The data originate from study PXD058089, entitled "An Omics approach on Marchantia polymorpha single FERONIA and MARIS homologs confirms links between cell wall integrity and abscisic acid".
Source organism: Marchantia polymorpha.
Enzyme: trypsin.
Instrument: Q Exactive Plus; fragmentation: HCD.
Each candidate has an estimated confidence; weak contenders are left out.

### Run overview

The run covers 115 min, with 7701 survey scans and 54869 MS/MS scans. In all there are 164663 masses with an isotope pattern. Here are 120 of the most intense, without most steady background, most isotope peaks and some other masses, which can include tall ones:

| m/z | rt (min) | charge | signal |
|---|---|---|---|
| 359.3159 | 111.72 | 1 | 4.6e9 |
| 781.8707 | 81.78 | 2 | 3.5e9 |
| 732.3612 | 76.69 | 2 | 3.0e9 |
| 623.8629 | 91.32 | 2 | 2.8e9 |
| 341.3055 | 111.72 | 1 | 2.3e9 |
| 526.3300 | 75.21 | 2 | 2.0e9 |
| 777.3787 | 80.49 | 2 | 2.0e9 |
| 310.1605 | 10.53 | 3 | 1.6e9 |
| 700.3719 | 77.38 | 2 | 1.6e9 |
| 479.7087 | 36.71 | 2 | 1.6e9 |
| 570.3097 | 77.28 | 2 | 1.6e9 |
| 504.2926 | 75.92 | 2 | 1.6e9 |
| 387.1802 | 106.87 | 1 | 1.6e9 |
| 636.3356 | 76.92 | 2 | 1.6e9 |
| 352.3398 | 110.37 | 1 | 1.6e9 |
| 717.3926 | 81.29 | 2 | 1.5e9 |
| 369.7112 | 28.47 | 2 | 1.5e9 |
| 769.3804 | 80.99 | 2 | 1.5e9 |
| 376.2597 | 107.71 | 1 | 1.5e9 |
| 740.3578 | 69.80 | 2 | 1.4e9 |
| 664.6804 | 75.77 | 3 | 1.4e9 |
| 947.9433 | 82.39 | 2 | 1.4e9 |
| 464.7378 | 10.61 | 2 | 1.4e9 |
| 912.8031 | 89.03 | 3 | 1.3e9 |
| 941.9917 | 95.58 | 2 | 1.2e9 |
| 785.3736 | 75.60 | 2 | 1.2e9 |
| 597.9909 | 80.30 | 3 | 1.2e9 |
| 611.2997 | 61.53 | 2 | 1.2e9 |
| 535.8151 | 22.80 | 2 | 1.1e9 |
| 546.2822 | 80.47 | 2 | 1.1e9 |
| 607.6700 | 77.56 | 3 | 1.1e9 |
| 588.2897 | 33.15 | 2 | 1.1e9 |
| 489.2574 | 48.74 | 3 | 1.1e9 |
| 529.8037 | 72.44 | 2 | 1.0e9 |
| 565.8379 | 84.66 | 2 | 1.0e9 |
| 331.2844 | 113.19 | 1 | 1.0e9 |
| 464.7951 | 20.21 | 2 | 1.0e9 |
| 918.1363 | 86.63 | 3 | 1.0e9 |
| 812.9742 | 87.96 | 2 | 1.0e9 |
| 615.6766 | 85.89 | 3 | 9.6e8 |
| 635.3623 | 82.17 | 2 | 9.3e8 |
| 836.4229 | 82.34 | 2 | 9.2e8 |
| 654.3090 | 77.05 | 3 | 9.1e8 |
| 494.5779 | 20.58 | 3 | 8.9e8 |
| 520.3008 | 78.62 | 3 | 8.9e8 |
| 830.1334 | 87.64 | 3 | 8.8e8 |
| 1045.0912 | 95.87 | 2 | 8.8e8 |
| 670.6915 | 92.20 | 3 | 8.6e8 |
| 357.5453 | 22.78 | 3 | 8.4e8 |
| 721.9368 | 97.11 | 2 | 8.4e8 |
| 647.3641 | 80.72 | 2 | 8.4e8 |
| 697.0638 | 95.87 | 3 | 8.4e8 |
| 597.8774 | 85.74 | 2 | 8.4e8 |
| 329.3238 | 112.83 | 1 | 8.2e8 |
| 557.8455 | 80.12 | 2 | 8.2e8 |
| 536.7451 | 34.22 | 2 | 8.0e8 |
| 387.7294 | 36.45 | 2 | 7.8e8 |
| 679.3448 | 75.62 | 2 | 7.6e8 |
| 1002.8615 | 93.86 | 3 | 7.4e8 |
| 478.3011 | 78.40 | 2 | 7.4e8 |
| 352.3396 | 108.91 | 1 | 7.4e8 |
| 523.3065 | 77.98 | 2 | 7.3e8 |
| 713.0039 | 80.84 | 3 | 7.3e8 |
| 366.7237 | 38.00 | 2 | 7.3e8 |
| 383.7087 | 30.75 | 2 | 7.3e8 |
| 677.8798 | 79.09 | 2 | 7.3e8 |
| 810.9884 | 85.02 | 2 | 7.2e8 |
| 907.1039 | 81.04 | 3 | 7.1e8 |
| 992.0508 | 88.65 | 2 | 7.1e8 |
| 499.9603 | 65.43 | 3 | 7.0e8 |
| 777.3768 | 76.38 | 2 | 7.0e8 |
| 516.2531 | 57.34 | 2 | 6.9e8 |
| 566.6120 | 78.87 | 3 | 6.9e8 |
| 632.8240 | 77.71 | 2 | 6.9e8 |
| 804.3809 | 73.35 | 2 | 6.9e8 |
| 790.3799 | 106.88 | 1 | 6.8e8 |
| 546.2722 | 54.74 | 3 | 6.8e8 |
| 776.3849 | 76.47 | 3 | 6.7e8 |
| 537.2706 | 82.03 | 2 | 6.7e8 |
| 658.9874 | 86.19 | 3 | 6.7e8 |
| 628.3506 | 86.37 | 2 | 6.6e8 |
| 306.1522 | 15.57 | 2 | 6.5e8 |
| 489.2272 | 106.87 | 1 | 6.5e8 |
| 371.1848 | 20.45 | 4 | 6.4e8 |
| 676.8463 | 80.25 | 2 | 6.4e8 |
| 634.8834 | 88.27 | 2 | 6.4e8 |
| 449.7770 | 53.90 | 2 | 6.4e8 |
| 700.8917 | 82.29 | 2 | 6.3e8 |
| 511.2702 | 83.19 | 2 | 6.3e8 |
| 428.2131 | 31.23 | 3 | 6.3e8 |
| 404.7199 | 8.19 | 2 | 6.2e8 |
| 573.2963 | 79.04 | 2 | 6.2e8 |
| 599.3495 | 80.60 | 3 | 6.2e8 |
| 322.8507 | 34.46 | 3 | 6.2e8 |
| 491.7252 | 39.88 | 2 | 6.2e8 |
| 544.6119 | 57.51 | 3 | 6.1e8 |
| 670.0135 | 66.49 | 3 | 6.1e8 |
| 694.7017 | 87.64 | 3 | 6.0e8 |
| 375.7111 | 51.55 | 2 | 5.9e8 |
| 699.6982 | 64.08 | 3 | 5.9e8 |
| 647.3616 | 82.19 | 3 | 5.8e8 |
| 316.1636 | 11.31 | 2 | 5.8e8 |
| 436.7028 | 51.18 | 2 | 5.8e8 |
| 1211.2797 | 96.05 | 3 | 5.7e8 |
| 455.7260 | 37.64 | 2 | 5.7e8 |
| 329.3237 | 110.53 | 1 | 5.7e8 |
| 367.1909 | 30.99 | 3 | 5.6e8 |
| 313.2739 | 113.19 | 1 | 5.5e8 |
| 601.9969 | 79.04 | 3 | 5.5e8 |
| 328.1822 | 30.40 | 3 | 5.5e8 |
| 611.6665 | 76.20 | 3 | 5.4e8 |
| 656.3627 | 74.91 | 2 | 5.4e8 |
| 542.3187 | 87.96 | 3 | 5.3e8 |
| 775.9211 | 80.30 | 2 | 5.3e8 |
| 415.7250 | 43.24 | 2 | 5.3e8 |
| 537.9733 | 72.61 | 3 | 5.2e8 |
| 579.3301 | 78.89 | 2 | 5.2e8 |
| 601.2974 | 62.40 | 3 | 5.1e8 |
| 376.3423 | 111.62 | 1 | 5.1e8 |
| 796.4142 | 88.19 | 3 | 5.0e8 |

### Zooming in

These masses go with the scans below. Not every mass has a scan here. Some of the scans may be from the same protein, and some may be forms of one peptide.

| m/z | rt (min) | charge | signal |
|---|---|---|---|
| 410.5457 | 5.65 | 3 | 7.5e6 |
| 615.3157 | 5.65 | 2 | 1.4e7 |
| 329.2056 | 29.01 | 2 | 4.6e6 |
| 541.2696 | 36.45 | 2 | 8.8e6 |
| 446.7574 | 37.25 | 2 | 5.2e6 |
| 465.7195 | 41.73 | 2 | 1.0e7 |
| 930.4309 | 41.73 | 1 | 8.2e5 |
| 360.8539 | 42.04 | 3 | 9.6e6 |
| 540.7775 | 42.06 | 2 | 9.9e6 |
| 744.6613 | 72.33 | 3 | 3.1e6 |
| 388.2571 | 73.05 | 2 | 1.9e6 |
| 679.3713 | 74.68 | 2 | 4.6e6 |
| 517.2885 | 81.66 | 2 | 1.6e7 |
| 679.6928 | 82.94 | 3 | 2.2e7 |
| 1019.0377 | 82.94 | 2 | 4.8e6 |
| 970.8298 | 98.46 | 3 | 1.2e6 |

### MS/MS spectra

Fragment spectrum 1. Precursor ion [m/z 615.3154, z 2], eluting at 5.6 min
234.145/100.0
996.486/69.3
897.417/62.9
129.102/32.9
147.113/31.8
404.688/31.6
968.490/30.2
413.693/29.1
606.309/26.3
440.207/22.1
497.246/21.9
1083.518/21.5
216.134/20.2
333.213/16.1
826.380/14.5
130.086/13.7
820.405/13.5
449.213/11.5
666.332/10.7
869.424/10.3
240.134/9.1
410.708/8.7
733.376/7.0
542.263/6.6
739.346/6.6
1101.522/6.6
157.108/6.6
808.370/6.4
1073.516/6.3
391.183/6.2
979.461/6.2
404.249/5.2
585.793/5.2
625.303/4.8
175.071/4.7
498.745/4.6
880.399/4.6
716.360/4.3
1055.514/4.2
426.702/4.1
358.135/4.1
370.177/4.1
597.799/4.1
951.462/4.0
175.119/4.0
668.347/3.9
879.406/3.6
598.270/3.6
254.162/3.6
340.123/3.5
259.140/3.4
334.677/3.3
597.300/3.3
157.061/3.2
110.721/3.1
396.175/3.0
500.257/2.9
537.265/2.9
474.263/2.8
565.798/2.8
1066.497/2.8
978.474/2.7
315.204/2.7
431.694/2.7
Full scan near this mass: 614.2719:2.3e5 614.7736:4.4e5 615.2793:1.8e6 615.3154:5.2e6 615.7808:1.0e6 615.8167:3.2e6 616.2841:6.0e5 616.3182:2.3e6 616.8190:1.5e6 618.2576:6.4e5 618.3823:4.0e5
What it could be: {"RPQDQNSAVSK": 0.99}
Source protein: Uncharacterized protein (AXG93_1712s1610, A0A176W0F3)
Fragment matches: 129.102 is y1-H2O, 130.086 is y1-NH3, 147.113 is y1, 216.134 is y2-H2O, 234.145 is y2, 254.162 is b2, 315.204 is y3-H2O, 333.213 is y3, 358.135 is int DQN, 370.177 is b6++, 404.249 is y4, 404.688 is b7-H2O++, 413.693 is b7++, 440.207 is b8-H2O++, 449.213 is b8++, 497.246 is b4, 498.745 is b9++, 537.265 is y10++, 542.263 is b10++, 606.309 is prec-H2O++, 625.303 is b5, 716.360 is y7-NH3, 739.346 is b6, 808.370 is b7-H2O, 826.380 is b7, 869.424 is a8, 879.406 is b8-H2O, 897.417 is b8, 968.490 is a9, 978.474 is b9-H2O, 979.461 is b9-NH3, 996.486 is b9, 1055.514 is y10-H2O, 1066.497 is b10-NH3, 1073.516 is y10, 1083.518 is b10

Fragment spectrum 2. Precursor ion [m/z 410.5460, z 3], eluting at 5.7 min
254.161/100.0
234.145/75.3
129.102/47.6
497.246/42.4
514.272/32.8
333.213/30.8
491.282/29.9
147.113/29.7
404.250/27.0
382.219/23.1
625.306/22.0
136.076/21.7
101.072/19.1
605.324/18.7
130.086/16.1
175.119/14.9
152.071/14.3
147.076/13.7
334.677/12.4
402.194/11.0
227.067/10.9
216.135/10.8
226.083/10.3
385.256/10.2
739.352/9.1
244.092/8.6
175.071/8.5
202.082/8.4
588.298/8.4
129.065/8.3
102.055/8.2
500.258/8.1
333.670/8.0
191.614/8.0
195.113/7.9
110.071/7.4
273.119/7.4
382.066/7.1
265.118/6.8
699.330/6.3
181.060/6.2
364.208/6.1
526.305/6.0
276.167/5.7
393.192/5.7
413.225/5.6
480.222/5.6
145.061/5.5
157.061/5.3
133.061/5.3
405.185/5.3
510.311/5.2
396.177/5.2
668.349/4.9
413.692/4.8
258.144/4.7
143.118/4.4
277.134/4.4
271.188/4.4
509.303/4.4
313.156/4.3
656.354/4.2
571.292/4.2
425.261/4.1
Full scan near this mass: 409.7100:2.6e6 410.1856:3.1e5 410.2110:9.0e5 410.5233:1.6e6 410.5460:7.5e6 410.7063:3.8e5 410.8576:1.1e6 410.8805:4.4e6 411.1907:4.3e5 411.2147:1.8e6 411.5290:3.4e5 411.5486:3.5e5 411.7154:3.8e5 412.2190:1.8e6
Same neutral mass as scan 1, at another charge and at about the same time. Shared peaks include scan 1's b4, b5, b6, b7++, y1, y2, y3 and y4.
What it could be: {"RPQDQNSAVSK": 0.99}
Source protein: Uncharacterized protein (AXG93_1712s1610, A0A176W0F3)
Fragment matches: 101.072 is immonium Q, 129.102 is y1-H2O, 130.086 is y1-NH3, 147.113 is y1, 191.614 is b3++, 202.082 is int NS, 216.135 is y2-H2O, 234.145 is y2, 244.092 is int QD, 254.161 is b2, 258.144 is int SAV, 273.119 is int NSA, 313.156 is b5++, 333.213 is y3, 364.208 is b3-H2O, 382.219 is b3, 404.250 is y4, 413.692 is b7++, 480.222 is b4-NH3, 491.282 is y5, 497.246 is b4, 588.298 is y6-NH3, 605.324 is y6, 625.306 is b5, 739.352 is b6

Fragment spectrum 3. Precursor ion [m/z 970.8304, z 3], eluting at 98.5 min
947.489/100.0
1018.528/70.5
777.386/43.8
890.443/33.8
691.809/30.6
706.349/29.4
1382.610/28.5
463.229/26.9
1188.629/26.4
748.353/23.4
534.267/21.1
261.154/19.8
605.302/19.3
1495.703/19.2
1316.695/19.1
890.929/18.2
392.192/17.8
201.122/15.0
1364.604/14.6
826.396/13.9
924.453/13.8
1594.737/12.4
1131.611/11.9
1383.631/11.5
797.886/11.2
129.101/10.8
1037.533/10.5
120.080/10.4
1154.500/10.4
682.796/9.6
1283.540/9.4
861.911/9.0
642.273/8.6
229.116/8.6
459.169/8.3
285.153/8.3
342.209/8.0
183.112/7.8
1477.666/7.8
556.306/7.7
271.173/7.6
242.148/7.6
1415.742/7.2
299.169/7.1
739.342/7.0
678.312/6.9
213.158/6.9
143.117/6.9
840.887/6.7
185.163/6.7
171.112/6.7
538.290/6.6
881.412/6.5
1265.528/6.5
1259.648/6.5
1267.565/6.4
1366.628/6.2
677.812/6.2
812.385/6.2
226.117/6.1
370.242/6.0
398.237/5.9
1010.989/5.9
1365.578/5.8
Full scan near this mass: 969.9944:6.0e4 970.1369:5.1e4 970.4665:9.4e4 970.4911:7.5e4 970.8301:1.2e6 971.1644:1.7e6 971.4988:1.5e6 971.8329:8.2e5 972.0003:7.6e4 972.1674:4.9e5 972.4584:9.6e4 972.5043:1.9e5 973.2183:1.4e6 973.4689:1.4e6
What it could be: {"EVDDPDSLHQFVIVGAGIAGLATAAAMNK": 0.99}
Source protein: FAD-binding domain-containing protein (AXG93_291s1230, A0A176VHK1)
Fragment matches: 120.080 is immonium F, 129.101 is y1-H2O, 143.117 is int GI-CO, 171.112 is int GI, 185.163 is int VI-CO, 201.122 is a2, 213.158 is int VI, 229.116 is b2, 242.148 is int AGI, 261.154 is y2, 285.153 is int VGAG, 299.169 is int GAGI, 392.192 is y3, 459.169 is b4, 463.229 is y4, 534.267 is y5, 605.302 is y6, 642.273 is b11++, 678.312 is int PDSLHQ, 682.796 is b12-H2O++, 691.809 is b12++, 706.349 is y7, 739.342 is b13-H2O++, 748.353 is b13++, 777.386 is y8, 797.886 is b14++, 826.396 is b15++, 861.911 is b16++, 881.412 is b17-H2O++, 947.489 is y10, 1010.989 is b20++, 1018.528 is y11, 1131.611 is y12, 1188.629 is y13, 1265.528 is b11-H2O, 1283.540 is b11, 1316.695 is y15, 1364.604 is b12-H2O, 1365.578 is b12-NH3, 1382.610 is b12, 1415.742 is y16, 1495.703 is b13

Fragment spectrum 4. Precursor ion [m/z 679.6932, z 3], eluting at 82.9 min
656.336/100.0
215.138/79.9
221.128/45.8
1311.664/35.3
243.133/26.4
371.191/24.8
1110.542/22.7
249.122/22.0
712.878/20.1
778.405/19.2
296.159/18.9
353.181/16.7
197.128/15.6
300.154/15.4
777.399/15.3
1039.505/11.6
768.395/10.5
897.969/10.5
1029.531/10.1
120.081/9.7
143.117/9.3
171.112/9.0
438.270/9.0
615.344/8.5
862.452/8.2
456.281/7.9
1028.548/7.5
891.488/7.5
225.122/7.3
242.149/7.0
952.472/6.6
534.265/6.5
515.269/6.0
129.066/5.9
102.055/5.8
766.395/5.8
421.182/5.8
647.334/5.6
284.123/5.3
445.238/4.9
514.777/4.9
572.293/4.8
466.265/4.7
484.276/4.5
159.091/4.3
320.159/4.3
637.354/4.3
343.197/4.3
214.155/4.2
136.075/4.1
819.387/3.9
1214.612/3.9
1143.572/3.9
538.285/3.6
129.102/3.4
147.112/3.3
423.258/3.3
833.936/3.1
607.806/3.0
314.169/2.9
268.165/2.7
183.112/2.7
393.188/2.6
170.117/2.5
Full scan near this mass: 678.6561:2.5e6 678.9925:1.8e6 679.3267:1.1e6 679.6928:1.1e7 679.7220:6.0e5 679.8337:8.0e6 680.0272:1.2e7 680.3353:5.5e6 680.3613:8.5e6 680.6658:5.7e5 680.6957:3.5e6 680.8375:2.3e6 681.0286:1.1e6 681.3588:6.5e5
What it could be: {"EIAGIEIPADHIYGLGSGPK": 0.99}
Source protein: Uncharacterized protein (AXG93_1712s1610, A0A176W0F3)
Fragment matches: 102.055 is a1, 129.066 is int AG, 129.102 is y1-H2O, 136.075 is immonium Y, 143.117 is int GI-CO, 147.112 is y1, 171.112 is int GI, 215.138 is a2, 225.122 is b2-H2O, 242.149 is int IAG, 243.133 is b2, 284.123 is int PAD, 296.159 is b3-H2O, 300.154 is int GIE, 314.169 is b3, 343.197 is a4, 353.181 is b4-H2O, 371.191 is b4, 421.182 is int PADH, 445.238 is y5, 456.281 is a5, 466.265 is b5-H2O, 484.276 is b5, 514.777 is y10++, 534.265 is int PADHI, 572.293 is y11++, 607.806 is y12++, 615.344 is y7, 647.334 is y13-H2O++, 656.336 is y13++, 712.878 is y14++, 768.395 is y15-H2O++, 777.399 is y15++, 778.405 is y8, 833.936 is y16++, 862.452 is y17++, 891.488 is y9, 897.969 is y18++, 1028.548 is y10, 1143.572 is y11, 1214.612 is y12, 1311.664 is y13
Further peaks fit a co-eluting peptide: TFASWEVDYLK, charge 2, m/z 679.84; its peaks: 249.122 is b2, 320.159 is b3, 423.258 is y3, 538.285 is y4, 637.354 is y5, 766.395 is y6, 952.472 is y7, 1039.505 is y8, 1110.542 is y9

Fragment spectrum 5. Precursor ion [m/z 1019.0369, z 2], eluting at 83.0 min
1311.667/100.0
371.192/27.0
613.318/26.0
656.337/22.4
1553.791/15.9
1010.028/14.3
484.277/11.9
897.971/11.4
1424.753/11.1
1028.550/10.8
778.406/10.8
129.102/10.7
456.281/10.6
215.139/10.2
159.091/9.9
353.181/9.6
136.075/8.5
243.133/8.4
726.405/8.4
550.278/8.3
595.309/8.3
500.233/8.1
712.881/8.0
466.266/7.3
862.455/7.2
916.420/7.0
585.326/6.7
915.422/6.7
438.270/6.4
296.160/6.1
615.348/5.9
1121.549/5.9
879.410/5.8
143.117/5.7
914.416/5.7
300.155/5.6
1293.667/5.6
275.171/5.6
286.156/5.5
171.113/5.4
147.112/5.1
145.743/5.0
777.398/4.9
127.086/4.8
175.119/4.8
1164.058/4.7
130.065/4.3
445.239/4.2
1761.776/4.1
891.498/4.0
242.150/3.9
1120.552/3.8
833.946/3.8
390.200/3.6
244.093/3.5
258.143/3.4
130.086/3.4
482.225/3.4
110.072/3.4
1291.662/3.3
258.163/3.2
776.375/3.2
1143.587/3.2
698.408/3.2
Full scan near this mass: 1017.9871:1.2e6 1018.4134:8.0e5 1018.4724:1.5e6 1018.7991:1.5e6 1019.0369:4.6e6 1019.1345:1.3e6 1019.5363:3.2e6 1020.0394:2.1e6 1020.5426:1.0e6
The same neutral mass as scan 4, at another charge and at about the same time. The peaks in common include that scan's y11, y13, y13++, y14++, y15++, y16++, y17++ and y18++.
What it could be: {"EIAGIEIPADHIYGLGSGPK": 0.99}
Source protein: Uncharacterized protein (AXG93_1712s1610, A0A176W0F3)
Fragment matches: 110.072 is immonium H, 129.102 is y1-H2O, 130.086 is y1-NH3, 136.075 is immonium Y, 143.117 is int GI-CO, 147.112 is y1, 171.113 is int GI, 215.139 is a2, 242.150 is int IAG, 243.133 is b2, 258.143 is int LGS, 296.160 is b3-H2O, 300.155 is int GIE, 353.181 is b4-H2O, 371.192 is b4, 445.239 is y5, 456.281 is a5, 466.266 is b5-H2O, 484.277 is b5, 585.326 is a6, 595.309 is b6-H2O, 613.318 is b6, 615.348 is y7, 656.337 is y13++, 698.408 is a7, 712.881 is y14++, 726.405 is b7, 777.398 is y15++, 778.406 is y8, 833.946 is y16++, 862.455 is y17++, 891.498 is y9, 897.971 is y18++, 1010.028 is prec-H2O++, 1028.550 is y10, 1143.587 is y11, 1293.667 is y13-H2O, 1311.667 is y13, 1424.753 is y14, 1553.791 is y15

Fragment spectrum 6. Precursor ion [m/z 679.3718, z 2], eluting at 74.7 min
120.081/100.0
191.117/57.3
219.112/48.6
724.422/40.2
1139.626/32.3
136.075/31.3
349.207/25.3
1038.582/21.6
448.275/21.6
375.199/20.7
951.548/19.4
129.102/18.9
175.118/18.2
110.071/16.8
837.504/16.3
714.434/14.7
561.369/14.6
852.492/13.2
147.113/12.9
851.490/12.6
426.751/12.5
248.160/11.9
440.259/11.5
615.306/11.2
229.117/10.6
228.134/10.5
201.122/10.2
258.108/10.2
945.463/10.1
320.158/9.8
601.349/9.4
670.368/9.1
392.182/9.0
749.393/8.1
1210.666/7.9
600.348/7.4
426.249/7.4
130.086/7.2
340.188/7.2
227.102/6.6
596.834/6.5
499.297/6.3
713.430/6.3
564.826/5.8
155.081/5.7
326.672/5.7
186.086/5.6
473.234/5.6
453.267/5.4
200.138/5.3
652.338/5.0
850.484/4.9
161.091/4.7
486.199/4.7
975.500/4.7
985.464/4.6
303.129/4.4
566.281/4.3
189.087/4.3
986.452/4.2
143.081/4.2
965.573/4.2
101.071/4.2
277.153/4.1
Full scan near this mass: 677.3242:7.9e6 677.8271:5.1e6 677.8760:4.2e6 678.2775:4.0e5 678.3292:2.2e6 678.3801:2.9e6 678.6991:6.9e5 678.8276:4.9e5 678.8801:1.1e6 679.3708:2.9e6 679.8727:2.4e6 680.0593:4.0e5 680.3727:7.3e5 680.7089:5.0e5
What it could be: {"FATSNLYIVTTK": 0.99}
Source protein: Uncharacterized protein (AXG93_1712s1610, A0A176W0F3)
Fragment matches: 120.081 is immonium F, 129.102 is y1-H2O, 130.086 is y1-NH3, 136.075 is immonium Y, 147.113 is y1, 161.091 is int TS-CO, 189.087 is int TS, 191.117 is a2, 200.138 is int NL-CO, 201.122 is int VT, 219.112 is b2, 228.134 is int NL, 248.160 is y2, 277.153 is int LY, 303.129 is int TSN, 320.158 is b3, 349.207 is y3, 448.275 is y4, 596.834 is y11-H2O++, 670.368 is prec-H2O++, 724.422 is y6, 837.504 is y7, 951.548 is y8, 1038.582 is y9, 1139.626 is y10, 1210.666 is y11
Further peaks fit a co-eluting peptide: DLYLHLTPVQR, charge 2, m/z 677.88; its peaks: 175.118 is y1, 229.117 is b2, 392.182 is b3, 499.297 is y4, 600.348 is y5, 713.430 is y6, 850.484 is y7

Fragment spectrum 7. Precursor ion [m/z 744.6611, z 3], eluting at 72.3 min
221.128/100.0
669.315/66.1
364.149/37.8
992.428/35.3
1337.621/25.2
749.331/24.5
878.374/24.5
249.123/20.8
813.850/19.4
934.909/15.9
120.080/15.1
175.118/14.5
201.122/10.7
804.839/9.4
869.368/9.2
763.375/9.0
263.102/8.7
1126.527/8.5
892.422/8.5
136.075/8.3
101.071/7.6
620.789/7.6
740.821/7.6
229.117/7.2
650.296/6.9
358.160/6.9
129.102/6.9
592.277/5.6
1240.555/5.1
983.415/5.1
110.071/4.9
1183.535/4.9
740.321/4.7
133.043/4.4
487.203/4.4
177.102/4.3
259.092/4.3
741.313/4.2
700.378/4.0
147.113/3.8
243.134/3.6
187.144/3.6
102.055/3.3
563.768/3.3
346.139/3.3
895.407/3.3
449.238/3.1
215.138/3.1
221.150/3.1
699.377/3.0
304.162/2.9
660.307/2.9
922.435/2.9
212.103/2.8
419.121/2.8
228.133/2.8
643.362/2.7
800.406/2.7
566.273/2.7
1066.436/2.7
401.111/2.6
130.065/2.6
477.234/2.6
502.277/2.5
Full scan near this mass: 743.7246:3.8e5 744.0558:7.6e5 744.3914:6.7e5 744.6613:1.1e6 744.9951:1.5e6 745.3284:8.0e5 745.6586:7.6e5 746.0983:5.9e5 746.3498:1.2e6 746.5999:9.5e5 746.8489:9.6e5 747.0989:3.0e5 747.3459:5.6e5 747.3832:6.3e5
What it could be: {"TFDLEEC[+57.0215]PGGPHELC[+57.0215]SVER": 0.99}
Source protein: FAD-binding domain-containing protein (AXG93_291s1230, A0A176VHK1)
Fragment matches: 102.055 is immonium E, 110.071 is immonium H, 120.080 is immonium F, 133.043 is immonium C(cam), 175.118 is y1, 201.122 is int DL-CO, 212.103 is int PGG, 215.138 is int LE-CO, 221.128 is a2, 229.117 is int DL, 243.134 is int LE, 249.123 is b2, 259.092 is int EE, 263.102 is int FD, 304.162 is y2, 346.139 is b3-H2O, 358.160 is int DLE, 364.149 is b3, 401.111 is int EEC[+57.0215]-H2O, 419.121 is int EEC[+57.0215], 449.238 is a4, 477.234 is b4, 487.203 is int DLEE, 563.768 is y9++, 592.277 is y10++, 620.789 is y11++, 650.296 is y5, 660.307 is y12-H2O++, 669.315 is y12++, 740.321 is y13-H2O++, 740.821 is y13-NH3++, 749.331 is y13++, 763.375 is y6, 804.839 is y14-H2O++, 813.850 is y14++, 869.368 is y15-H2O++, 878.374 is y15++, 892.422 is y7, 934.909 is y16++, 983.415 is y17-H2O++, 992.428 is y17++, 1126.527 is y9, 1337.621 is y12

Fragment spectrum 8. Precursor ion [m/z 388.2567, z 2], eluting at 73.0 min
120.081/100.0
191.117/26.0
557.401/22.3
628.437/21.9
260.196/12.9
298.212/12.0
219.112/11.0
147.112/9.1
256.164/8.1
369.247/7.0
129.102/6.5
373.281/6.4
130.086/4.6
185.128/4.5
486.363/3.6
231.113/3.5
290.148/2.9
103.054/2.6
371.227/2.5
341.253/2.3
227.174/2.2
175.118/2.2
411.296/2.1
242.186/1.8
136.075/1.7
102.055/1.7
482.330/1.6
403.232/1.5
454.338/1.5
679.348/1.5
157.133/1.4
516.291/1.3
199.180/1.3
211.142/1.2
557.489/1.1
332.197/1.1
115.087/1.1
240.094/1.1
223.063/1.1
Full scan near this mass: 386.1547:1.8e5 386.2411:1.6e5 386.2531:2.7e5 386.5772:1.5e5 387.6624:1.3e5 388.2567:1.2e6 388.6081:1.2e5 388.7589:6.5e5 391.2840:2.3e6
What it could be: {"FAALLLK": 0.99}
Source protein: Uncharacterized protein (AXG93_1712s1610, A0A176W0F3)
Fragment matches: 120.081 is immonium F, 129.102 is y1-H2O, 130.086 is y1-NH3, 147.112 is y1, 157.133 is int AL-CO, 185.128 is int AL, 191.117 is a2, 199.180 is int LL-CO, 219.112 is b2, 227.174 is int LL, 242.186 is y2-H2O, 256.164 is int AAL, 260.196 is y2, 290.148 is b3, 298.212 is int ALL, 369.247 is int AALL, 373.281 is y3, 403.232 is b4, 411.296 is int ALLL, 486.363 is y4, 557.401 is y5, 628.437 is y6

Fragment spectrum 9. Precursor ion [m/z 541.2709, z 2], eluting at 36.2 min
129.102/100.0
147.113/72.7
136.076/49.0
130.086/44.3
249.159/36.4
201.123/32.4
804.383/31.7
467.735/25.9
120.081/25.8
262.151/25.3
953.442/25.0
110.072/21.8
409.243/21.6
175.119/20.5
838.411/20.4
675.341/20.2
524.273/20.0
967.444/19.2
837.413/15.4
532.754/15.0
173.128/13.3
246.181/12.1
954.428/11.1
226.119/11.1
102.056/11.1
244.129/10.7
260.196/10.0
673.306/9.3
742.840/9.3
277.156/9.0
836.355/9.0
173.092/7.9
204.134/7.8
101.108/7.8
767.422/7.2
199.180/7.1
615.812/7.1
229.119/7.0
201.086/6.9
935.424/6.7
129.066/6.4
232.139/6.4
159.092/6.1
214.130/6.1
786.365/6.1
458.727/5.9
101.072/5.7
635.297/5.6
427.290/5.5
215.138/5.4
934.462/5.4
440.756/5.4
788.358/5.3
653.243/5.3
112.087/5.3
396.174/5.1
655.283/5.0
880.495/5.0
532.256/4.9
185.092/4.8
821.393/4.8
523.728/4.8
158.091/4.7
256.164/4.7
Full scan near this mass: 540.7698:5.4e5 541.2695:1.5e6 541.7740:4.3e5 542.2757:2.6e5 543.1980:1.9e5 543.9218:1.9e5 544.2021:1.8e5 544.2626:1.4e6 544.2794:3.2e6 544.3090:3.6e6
What it could be: {"KDWQN[+0.9840]YVK": 0.98}
Source protein: 60S ribosomal protein L13 (AXG93_891s1000, A0A176VM06)
Fragment matches: 101.072 is immonium Q, 101.108 is a1, 129.102 is y1-H2O, 130.086 is y1-NH3, 136.076 is immonium Y, 147.113 is y1, 159.092 is immonium W, 226.119 is b2-H2O, 244.129 is b2, 246.181 is y2, 409.243 is y3, 524.273 is y4, 532.256 is prec-H2O++, 532.754 is prec-NH3++, 635.297 is y5-NH3, 655.283 is b5-H2O, 821.393 is y6-NH3, 836.355 is b6, 838.411 is y6, 935.424 is b7, 953.442 is y7

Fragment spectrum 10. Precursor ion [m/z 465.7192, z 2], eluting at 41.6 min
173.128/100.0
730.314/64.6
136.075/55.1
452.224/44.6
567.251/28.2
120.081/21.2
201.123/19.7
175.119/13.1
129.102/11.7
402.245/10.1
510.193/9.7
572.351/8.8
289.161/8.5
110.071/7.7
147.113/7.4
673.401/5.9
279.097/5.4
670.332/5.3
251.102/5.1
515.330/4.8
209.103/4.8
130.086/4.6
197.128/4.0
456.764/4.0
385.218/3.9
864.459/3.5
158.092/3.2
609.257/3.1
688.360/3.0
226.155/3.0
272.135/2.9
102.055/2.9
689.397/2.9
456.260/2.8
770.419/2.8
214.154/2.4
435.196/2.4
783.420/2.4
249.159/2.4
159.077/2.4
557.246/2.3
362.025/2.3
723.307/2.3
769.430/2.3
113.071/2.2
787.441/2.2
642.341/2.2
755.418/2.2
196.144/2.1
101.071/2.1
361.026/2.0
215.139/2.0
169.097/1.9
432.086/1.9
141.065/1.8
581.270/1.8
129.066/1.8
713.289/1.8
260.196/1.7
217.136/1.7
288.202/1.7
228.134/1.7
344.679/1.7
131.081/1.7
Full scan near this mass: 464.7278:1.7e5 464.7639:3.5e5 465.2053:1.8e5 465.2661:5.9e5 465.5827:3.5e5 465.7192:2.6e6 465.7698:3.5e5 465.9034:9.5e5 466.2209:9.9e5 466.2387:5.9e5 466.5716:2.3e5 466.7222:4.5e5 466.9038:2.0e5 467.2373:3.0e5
What it could be: {"SLYDYGGR": 0.99}
Source protein: GDSL esterase/lipase (AXG93_3891s1080, A0A176WNF7)
Fragment matches: 136.075 is immonium Y, 158.092 is y1-NH3, 173.128 is a2, 175.119 is y1, 201.123 is b2, 251.102 is int YD-CO, 272.135 is y3-NH3, 279.097 is int YD, 289.161 is y3, 435.196 is y4-NH3, 452.224 is y4, 567.251 is y5, 713.289 is y6-NH3, 730.314 is y6

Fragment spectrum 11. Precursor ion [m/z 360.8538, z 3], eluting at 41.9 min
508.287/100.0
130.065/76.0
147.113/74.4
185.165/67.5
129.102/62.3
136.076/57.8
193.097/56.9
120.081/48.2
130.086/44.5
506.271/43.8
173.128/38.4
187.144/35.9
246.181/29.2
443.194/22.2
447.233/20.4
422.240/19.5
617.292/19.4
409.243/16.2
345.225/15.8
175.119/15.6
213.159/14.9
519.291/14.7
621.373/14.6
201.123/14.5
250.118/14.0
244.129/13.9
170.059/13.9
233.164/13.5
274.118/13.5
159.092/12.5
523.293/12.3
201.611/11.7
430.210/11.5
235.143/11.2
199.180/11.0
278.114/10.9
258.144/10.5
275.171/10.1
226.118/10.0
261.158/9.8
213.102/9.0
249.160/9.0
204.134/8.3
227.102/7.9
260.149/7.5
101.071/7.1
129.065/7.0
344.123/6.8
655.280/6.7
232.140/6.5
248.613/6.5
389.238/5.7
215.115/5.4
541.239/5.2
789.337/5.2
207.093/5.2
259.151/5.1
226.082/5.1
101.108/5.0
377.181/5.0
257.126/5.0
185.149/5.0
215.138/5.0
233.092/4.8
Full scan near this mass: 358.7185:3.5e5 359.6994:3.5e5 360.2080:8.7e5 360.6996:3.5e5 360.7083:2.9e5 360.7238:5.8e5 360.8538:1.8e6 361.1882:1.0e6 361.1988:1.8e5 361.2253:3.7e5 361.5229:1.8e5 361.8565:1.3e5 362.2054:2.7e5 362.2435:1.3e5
Against scan 9, this peptide measures about 0.99 Da lighter. The peaks in common include scan 9's b2, y1, y2 and y3. Shifted by that mass: scan 9's y4 to 523.293.
What it could be: {"KDWQNYVK": 0.99}
Source protein: 60S ribosomal protein L13 (AXG93_891s1000, A0A176VM06)
Fragment matches: 101.071 is immonium Q, 101.108 is a1, 129.102 is y1-H2O, 130.086 is y1-NH3, 136.076 is immonium Y, 147.113 is y1, 159.092 is immonium W, 207.093 is b3-NH3++, 226.118 is b2-H2O, 227.102 is b2-NH3, 244.129 is b2, 246.181 is y2, 377.181 is int NYV, 409.243 is y3, 430.210 is b3, 523.293 is y4, 541.239 is b4-NH3, 655.280 is b5-NH3

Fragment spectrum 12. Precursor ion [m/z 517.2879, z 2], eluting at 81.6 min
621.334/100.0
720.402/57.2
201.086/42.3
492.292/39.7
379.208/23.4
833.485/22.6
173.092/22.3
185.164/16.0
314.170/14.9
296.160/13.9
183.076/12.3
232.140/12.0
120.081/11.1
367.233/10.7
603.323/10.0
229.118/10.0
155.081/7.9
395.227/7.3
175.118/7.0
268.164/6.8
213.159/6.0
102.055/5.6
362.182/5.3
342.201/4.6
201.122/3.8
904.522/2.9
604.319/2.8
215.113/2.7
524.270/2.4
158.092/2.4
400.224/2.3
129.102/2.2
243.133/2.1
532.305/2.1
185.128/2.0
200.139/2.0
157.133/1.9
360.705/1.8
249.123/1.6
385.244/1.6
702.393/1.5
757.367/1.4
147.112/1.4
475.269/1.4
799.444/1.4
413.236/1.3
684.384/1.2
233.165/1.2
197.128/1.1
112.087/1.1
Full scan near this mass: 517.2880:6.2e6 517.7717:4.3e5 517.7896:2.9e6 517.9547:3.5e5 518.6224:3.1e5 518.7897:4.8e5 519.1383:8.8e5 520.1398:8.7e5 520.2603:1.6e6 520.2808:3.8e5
What it could be: {"EALVELFGR": 0.99}
Source protein: Uncharacterized protein (AXG93_1712s1610, A0A176W0F3)
Fragment matches: 102.055 is a1, 112.087 is immonium R-NH3, 120.081 is immonium F, 157.133 is int AL-CO, 158.092 is y1-NH3, 173.092 is a2, 175.118 is y1, 183.076 is b2-H2O, 185.128 is int AL, 185.164 is int LV-CO, 201.086 is b2, 201.122 is int VE-CO, 213.159 is int LV, 215.113 is y2-NH3, 229.118 is int VE, 232.140 is y2, 243.133 is int EL, 296.160 is b3-H2O, 314.170 is b3, 342.201 is int LVE, 360.705 is y6++, 362.182 is y3-NH3, 379.208 is y3, 385.244 is a4, 395.227 is b4-H2O, 413.236 is b4, 475.269 is y4-NH3, 492.292 is y4, 524.270 is b5-H2O, 603.323 is y5-H2O, 621.334 is y5, 702.393 is y6-H2O, 720.402 is y6, 833.485 is y7, 904.522 is y8

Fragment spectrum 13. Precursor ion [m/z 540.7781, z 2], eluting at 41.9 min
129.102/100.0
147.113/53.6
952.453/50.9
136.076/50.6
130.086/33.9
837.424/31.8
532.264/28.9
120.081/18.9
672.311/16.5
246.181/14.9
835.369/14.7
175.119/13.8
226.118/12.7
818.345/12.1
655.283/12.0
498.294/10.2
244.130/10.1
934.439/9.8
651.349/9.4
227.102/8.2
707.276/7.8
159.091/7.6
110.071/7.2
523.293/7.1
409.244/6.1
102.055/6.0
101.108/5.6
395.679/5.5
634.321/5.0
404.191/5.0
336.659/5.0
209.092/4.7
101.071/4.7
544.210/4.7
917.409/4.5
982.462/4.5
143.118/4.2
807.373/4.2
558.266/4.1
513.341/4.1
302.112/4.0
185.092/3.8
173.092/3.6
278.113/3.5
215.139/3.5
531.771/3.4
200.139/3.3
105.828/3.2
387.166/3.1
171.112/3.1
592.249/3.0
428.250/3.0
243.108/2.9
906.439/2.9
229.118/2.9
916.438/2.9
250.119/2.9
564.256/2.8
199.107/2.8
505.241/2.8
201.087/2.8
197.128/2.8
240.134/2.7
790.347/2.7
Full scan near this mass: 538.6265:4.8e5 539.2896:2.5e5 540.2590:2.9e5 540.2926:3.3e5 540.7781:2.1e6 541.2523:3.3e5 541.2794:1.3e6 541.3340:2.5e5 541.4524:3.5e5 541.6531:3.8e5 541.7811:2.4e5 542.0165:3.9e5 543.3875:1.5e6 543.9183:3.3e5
The same neutral mass as scan 11, in a different charge state and at about the same time. Recurring here: that scan's b2, y1, y2, y3 and y4.
What it could be: {"KDWQNYVK": 0.99}
Source protein: 60S ribosomal protein L13 (AXG93_891s1000, A0A176VM06)
Fragment matches: 101.071 is immonium Q, 101.108 is a1, 129.102 is y1-H2O, 130.086 is y1-NH3, 136.076 is immonium Y, 147.113 is y1, 159.091 is immonium W, 226.118 is b2-H2O, 227.102 is b2-NH3, 243.108 is int QN, 244.130 is b2, 246.181 is y2, 250.119 is int NY-CO, 278.113 is int NY, 302.112 is int DW, 336.659 is b5++, 409.244 is y3, 505.241 is int QNYV, 523.293 is y4, 531.771 is prec-H2O++, 532.264 is prec-NH3++, 544.210 is int DWQN, 558.266 is b4, 592.249 is int WQNY, 634.321 is y5-NH3, 651.349 is y5, 655.283 is b5-NH3, 672.311 is b5, 807.373 is a6, 818.345 is b6-NH3, 835.369 is b6, 837.424 is y6, 916.438 is b7-H2O, 917.409 is b7-NH3, 934.439 is b7, 952.453 is y7

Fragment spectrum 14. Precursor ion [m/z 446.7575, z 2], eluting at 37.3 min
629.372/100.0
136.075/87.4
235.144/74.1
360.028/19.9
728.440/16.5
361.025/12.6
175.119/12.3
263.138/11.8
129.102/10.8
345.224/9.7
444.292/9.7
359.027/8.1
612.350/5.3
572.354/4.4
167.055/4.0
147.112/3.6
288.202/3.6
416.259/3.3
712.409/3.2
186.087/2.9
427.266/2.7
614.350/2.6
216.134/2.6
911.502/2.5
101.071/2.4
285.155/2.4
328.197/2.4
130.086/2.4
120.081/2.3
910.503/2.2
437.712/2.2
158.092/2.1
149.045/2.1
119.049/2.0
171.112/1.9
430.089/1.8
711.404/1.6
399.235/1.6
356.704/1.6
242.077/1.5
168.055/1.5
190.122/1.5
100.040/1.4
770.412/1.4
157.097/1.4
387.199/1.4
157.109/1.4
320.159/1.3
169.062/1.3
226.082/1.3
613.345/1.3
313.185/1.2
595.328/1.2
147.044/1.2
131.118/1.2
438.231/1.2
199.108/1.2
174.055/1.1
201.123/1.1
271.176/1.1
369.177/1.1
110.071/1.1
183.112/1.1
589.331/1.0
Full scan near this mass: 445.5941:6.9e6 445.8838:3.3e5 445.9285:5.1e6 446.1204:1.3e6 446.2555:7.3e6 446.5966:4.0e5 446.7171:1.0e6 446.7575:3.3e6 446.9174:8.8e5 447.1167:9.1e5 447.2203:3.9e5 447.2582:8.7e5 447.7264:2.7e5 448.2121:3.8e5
What it could be: {"YVGQVGIR picked at isotope +1": 0.99}
Source protein: FAD-binding domain-containing protein (AXG93_291s1230, A0A176VHK1)
Fragment matches: 101.071 is immonium Q, 129.102 is int VG-CO, 136.075 is immonium Y, 157.097 is int VG, 157.109 is y1-H2O, 158.092 is y1-NH3, 171.112 is int GI, 175.119 is y1, 186.087 is int GQ, 235.144 is a2, 263.138 is b2, 271.176 is y2-NH3, 285.155 is int VGQ, 288.202 is y2, 320.159 is b3, 328.197 is y3-NH3, 345.224 is y3, 427.266 is y4-NH3, 444.292 is y4, 572.354 is y5, 612.350 is y6-NH3, 629.372 is y6, 728.440 is y7

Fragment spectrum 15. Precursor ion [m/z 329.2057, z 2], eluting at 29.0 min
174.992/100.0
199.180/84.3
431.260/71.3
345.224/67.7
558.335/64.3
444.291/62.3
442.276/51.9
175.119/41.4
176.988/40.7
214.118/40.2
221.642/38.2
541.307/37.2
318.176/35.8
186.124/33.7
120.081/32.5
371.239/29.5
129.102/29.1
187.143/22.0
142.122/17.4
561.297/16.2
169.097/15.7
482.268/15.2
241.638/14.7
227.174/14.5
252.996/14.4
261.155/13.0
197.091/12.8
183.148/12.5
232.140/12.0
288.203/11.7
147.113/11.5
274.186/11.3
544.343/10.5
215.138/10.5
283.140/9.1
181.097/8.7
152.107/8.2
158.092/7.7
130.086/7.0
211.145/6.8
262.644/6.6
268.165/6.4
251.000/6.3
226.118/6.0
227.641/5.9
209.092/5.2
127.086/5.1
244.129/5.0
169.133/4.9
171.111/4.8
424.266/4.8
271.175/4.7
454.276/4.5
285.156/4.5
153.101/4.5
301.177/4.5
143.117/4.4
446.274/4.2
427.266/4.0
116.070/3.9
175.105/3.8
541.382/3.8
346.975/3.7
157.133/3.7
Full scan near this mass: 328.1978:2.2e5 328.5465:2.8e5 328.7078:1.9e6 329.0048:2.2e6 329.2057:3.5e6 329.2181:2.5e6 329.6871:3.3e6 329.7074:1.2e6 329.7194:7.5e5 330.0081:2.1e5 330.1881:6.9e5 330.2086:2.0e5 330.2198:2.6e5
What it could be: {"GVGAVVR": 0.30}
Source protein: EF-hand domain-containing protein (AXG93_1543s1050, A0A176VXG1), if the peptide is right
Fragment matches: 129.102 is a2, 158.092 is y1-NH3, 175.119 is y1, 186.124 is a3, 214.118 is b3, 274.186 is y2, 285.156 is b4, 427.266 is y4-NH3, 444.291 is y4

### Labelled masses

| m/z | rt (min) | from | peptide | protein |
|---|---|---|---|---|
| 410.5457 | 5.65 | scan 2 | RPQDQNSAVSK | Uncharacterized protein (A0A176W0F3) |
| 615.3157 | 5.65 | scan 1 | RPQDQNSAVSK | Uncharacterized protein (A0A176W0F3) |
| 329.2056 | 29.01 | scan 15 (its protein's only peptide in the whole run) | GVGAVVR (only a guess) | EF-hand domain-containing protein (A0A176VXG1), if the peptide is right (rests on one peptide) |
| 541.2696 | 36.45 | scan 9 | KDWQN[+0.9840]YVK | 60S ribosomal protein L13 (A0A176VM06) |
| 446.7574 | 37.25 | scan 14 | YVGQVGIR picked at isotope +1 | FAD-binding domain-containing protein (A0A176VHK1) |
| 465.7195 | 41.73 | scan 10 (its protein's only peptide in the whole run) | SLYDYGGR | GDSL esterase/lipase (A0A176WNF7) (rests on one peptide) |
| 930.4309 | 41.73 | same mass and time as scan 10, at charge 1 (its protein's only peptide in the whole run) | SLYDYGGR | GDSL esterase/lipase (A0A176WNF7) (rests on one peptide) |
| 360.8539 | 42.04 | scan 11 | KDWQNYVK | 60S ribosomal protein L13 (A0A176VM06) |
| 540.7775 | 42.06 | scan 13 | KDWQNYVK | 60S ribosomal protein L13 (A0A176VM06) |
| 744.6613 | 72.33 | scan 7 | TFDLEEC[+57.0215]PGGPHELC[+57.0215]SVER | FAD-binding domain-containing protein (A0A176VHK1) |
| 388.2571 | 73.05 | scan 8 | FAALLLK | Uncharacterized protein (A0A176W0F3) |
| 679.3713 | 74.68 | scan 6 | FATSNLYIVTTK | Uncharacterized protein (A0A176W0F3) |
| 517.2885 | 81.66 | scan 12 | EALVELFGR | Uncharacterized protein (A0A176W0F3) |
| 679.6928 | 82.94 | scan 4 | EIAGIEIPADHIYGLGSGPK | Uncharacterized protein (A0A176W0F3) |
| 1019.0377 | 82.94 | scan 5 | EIAGIEIPADHIYGLGSGPK | Uncharacterized protein (A0A176W0F3) |
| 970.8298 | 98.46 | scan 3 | EVDDPDSLHQFVIVGAGIAGLATAAAMNK | FAD-binding domain-containing protein (A0A176VHK1) |

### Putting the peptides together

- Scans 1, 2, 4, 5, 6, 8 and 12: 5 peptides of Uncharacterized protein (AXG93_1712s1610, A0A176W0F3). These scans cover residues 76-86, 114-122, 151-162 and 166-192 of its 269 residues.
- Scans 3, 7 and 14: 3 peptides of FAD-binding domain-containing protein (AXG93_291s1230, A0A176VHK1). These scans cover residues 91-119, 181-199 and 269-276 of its 505 residues.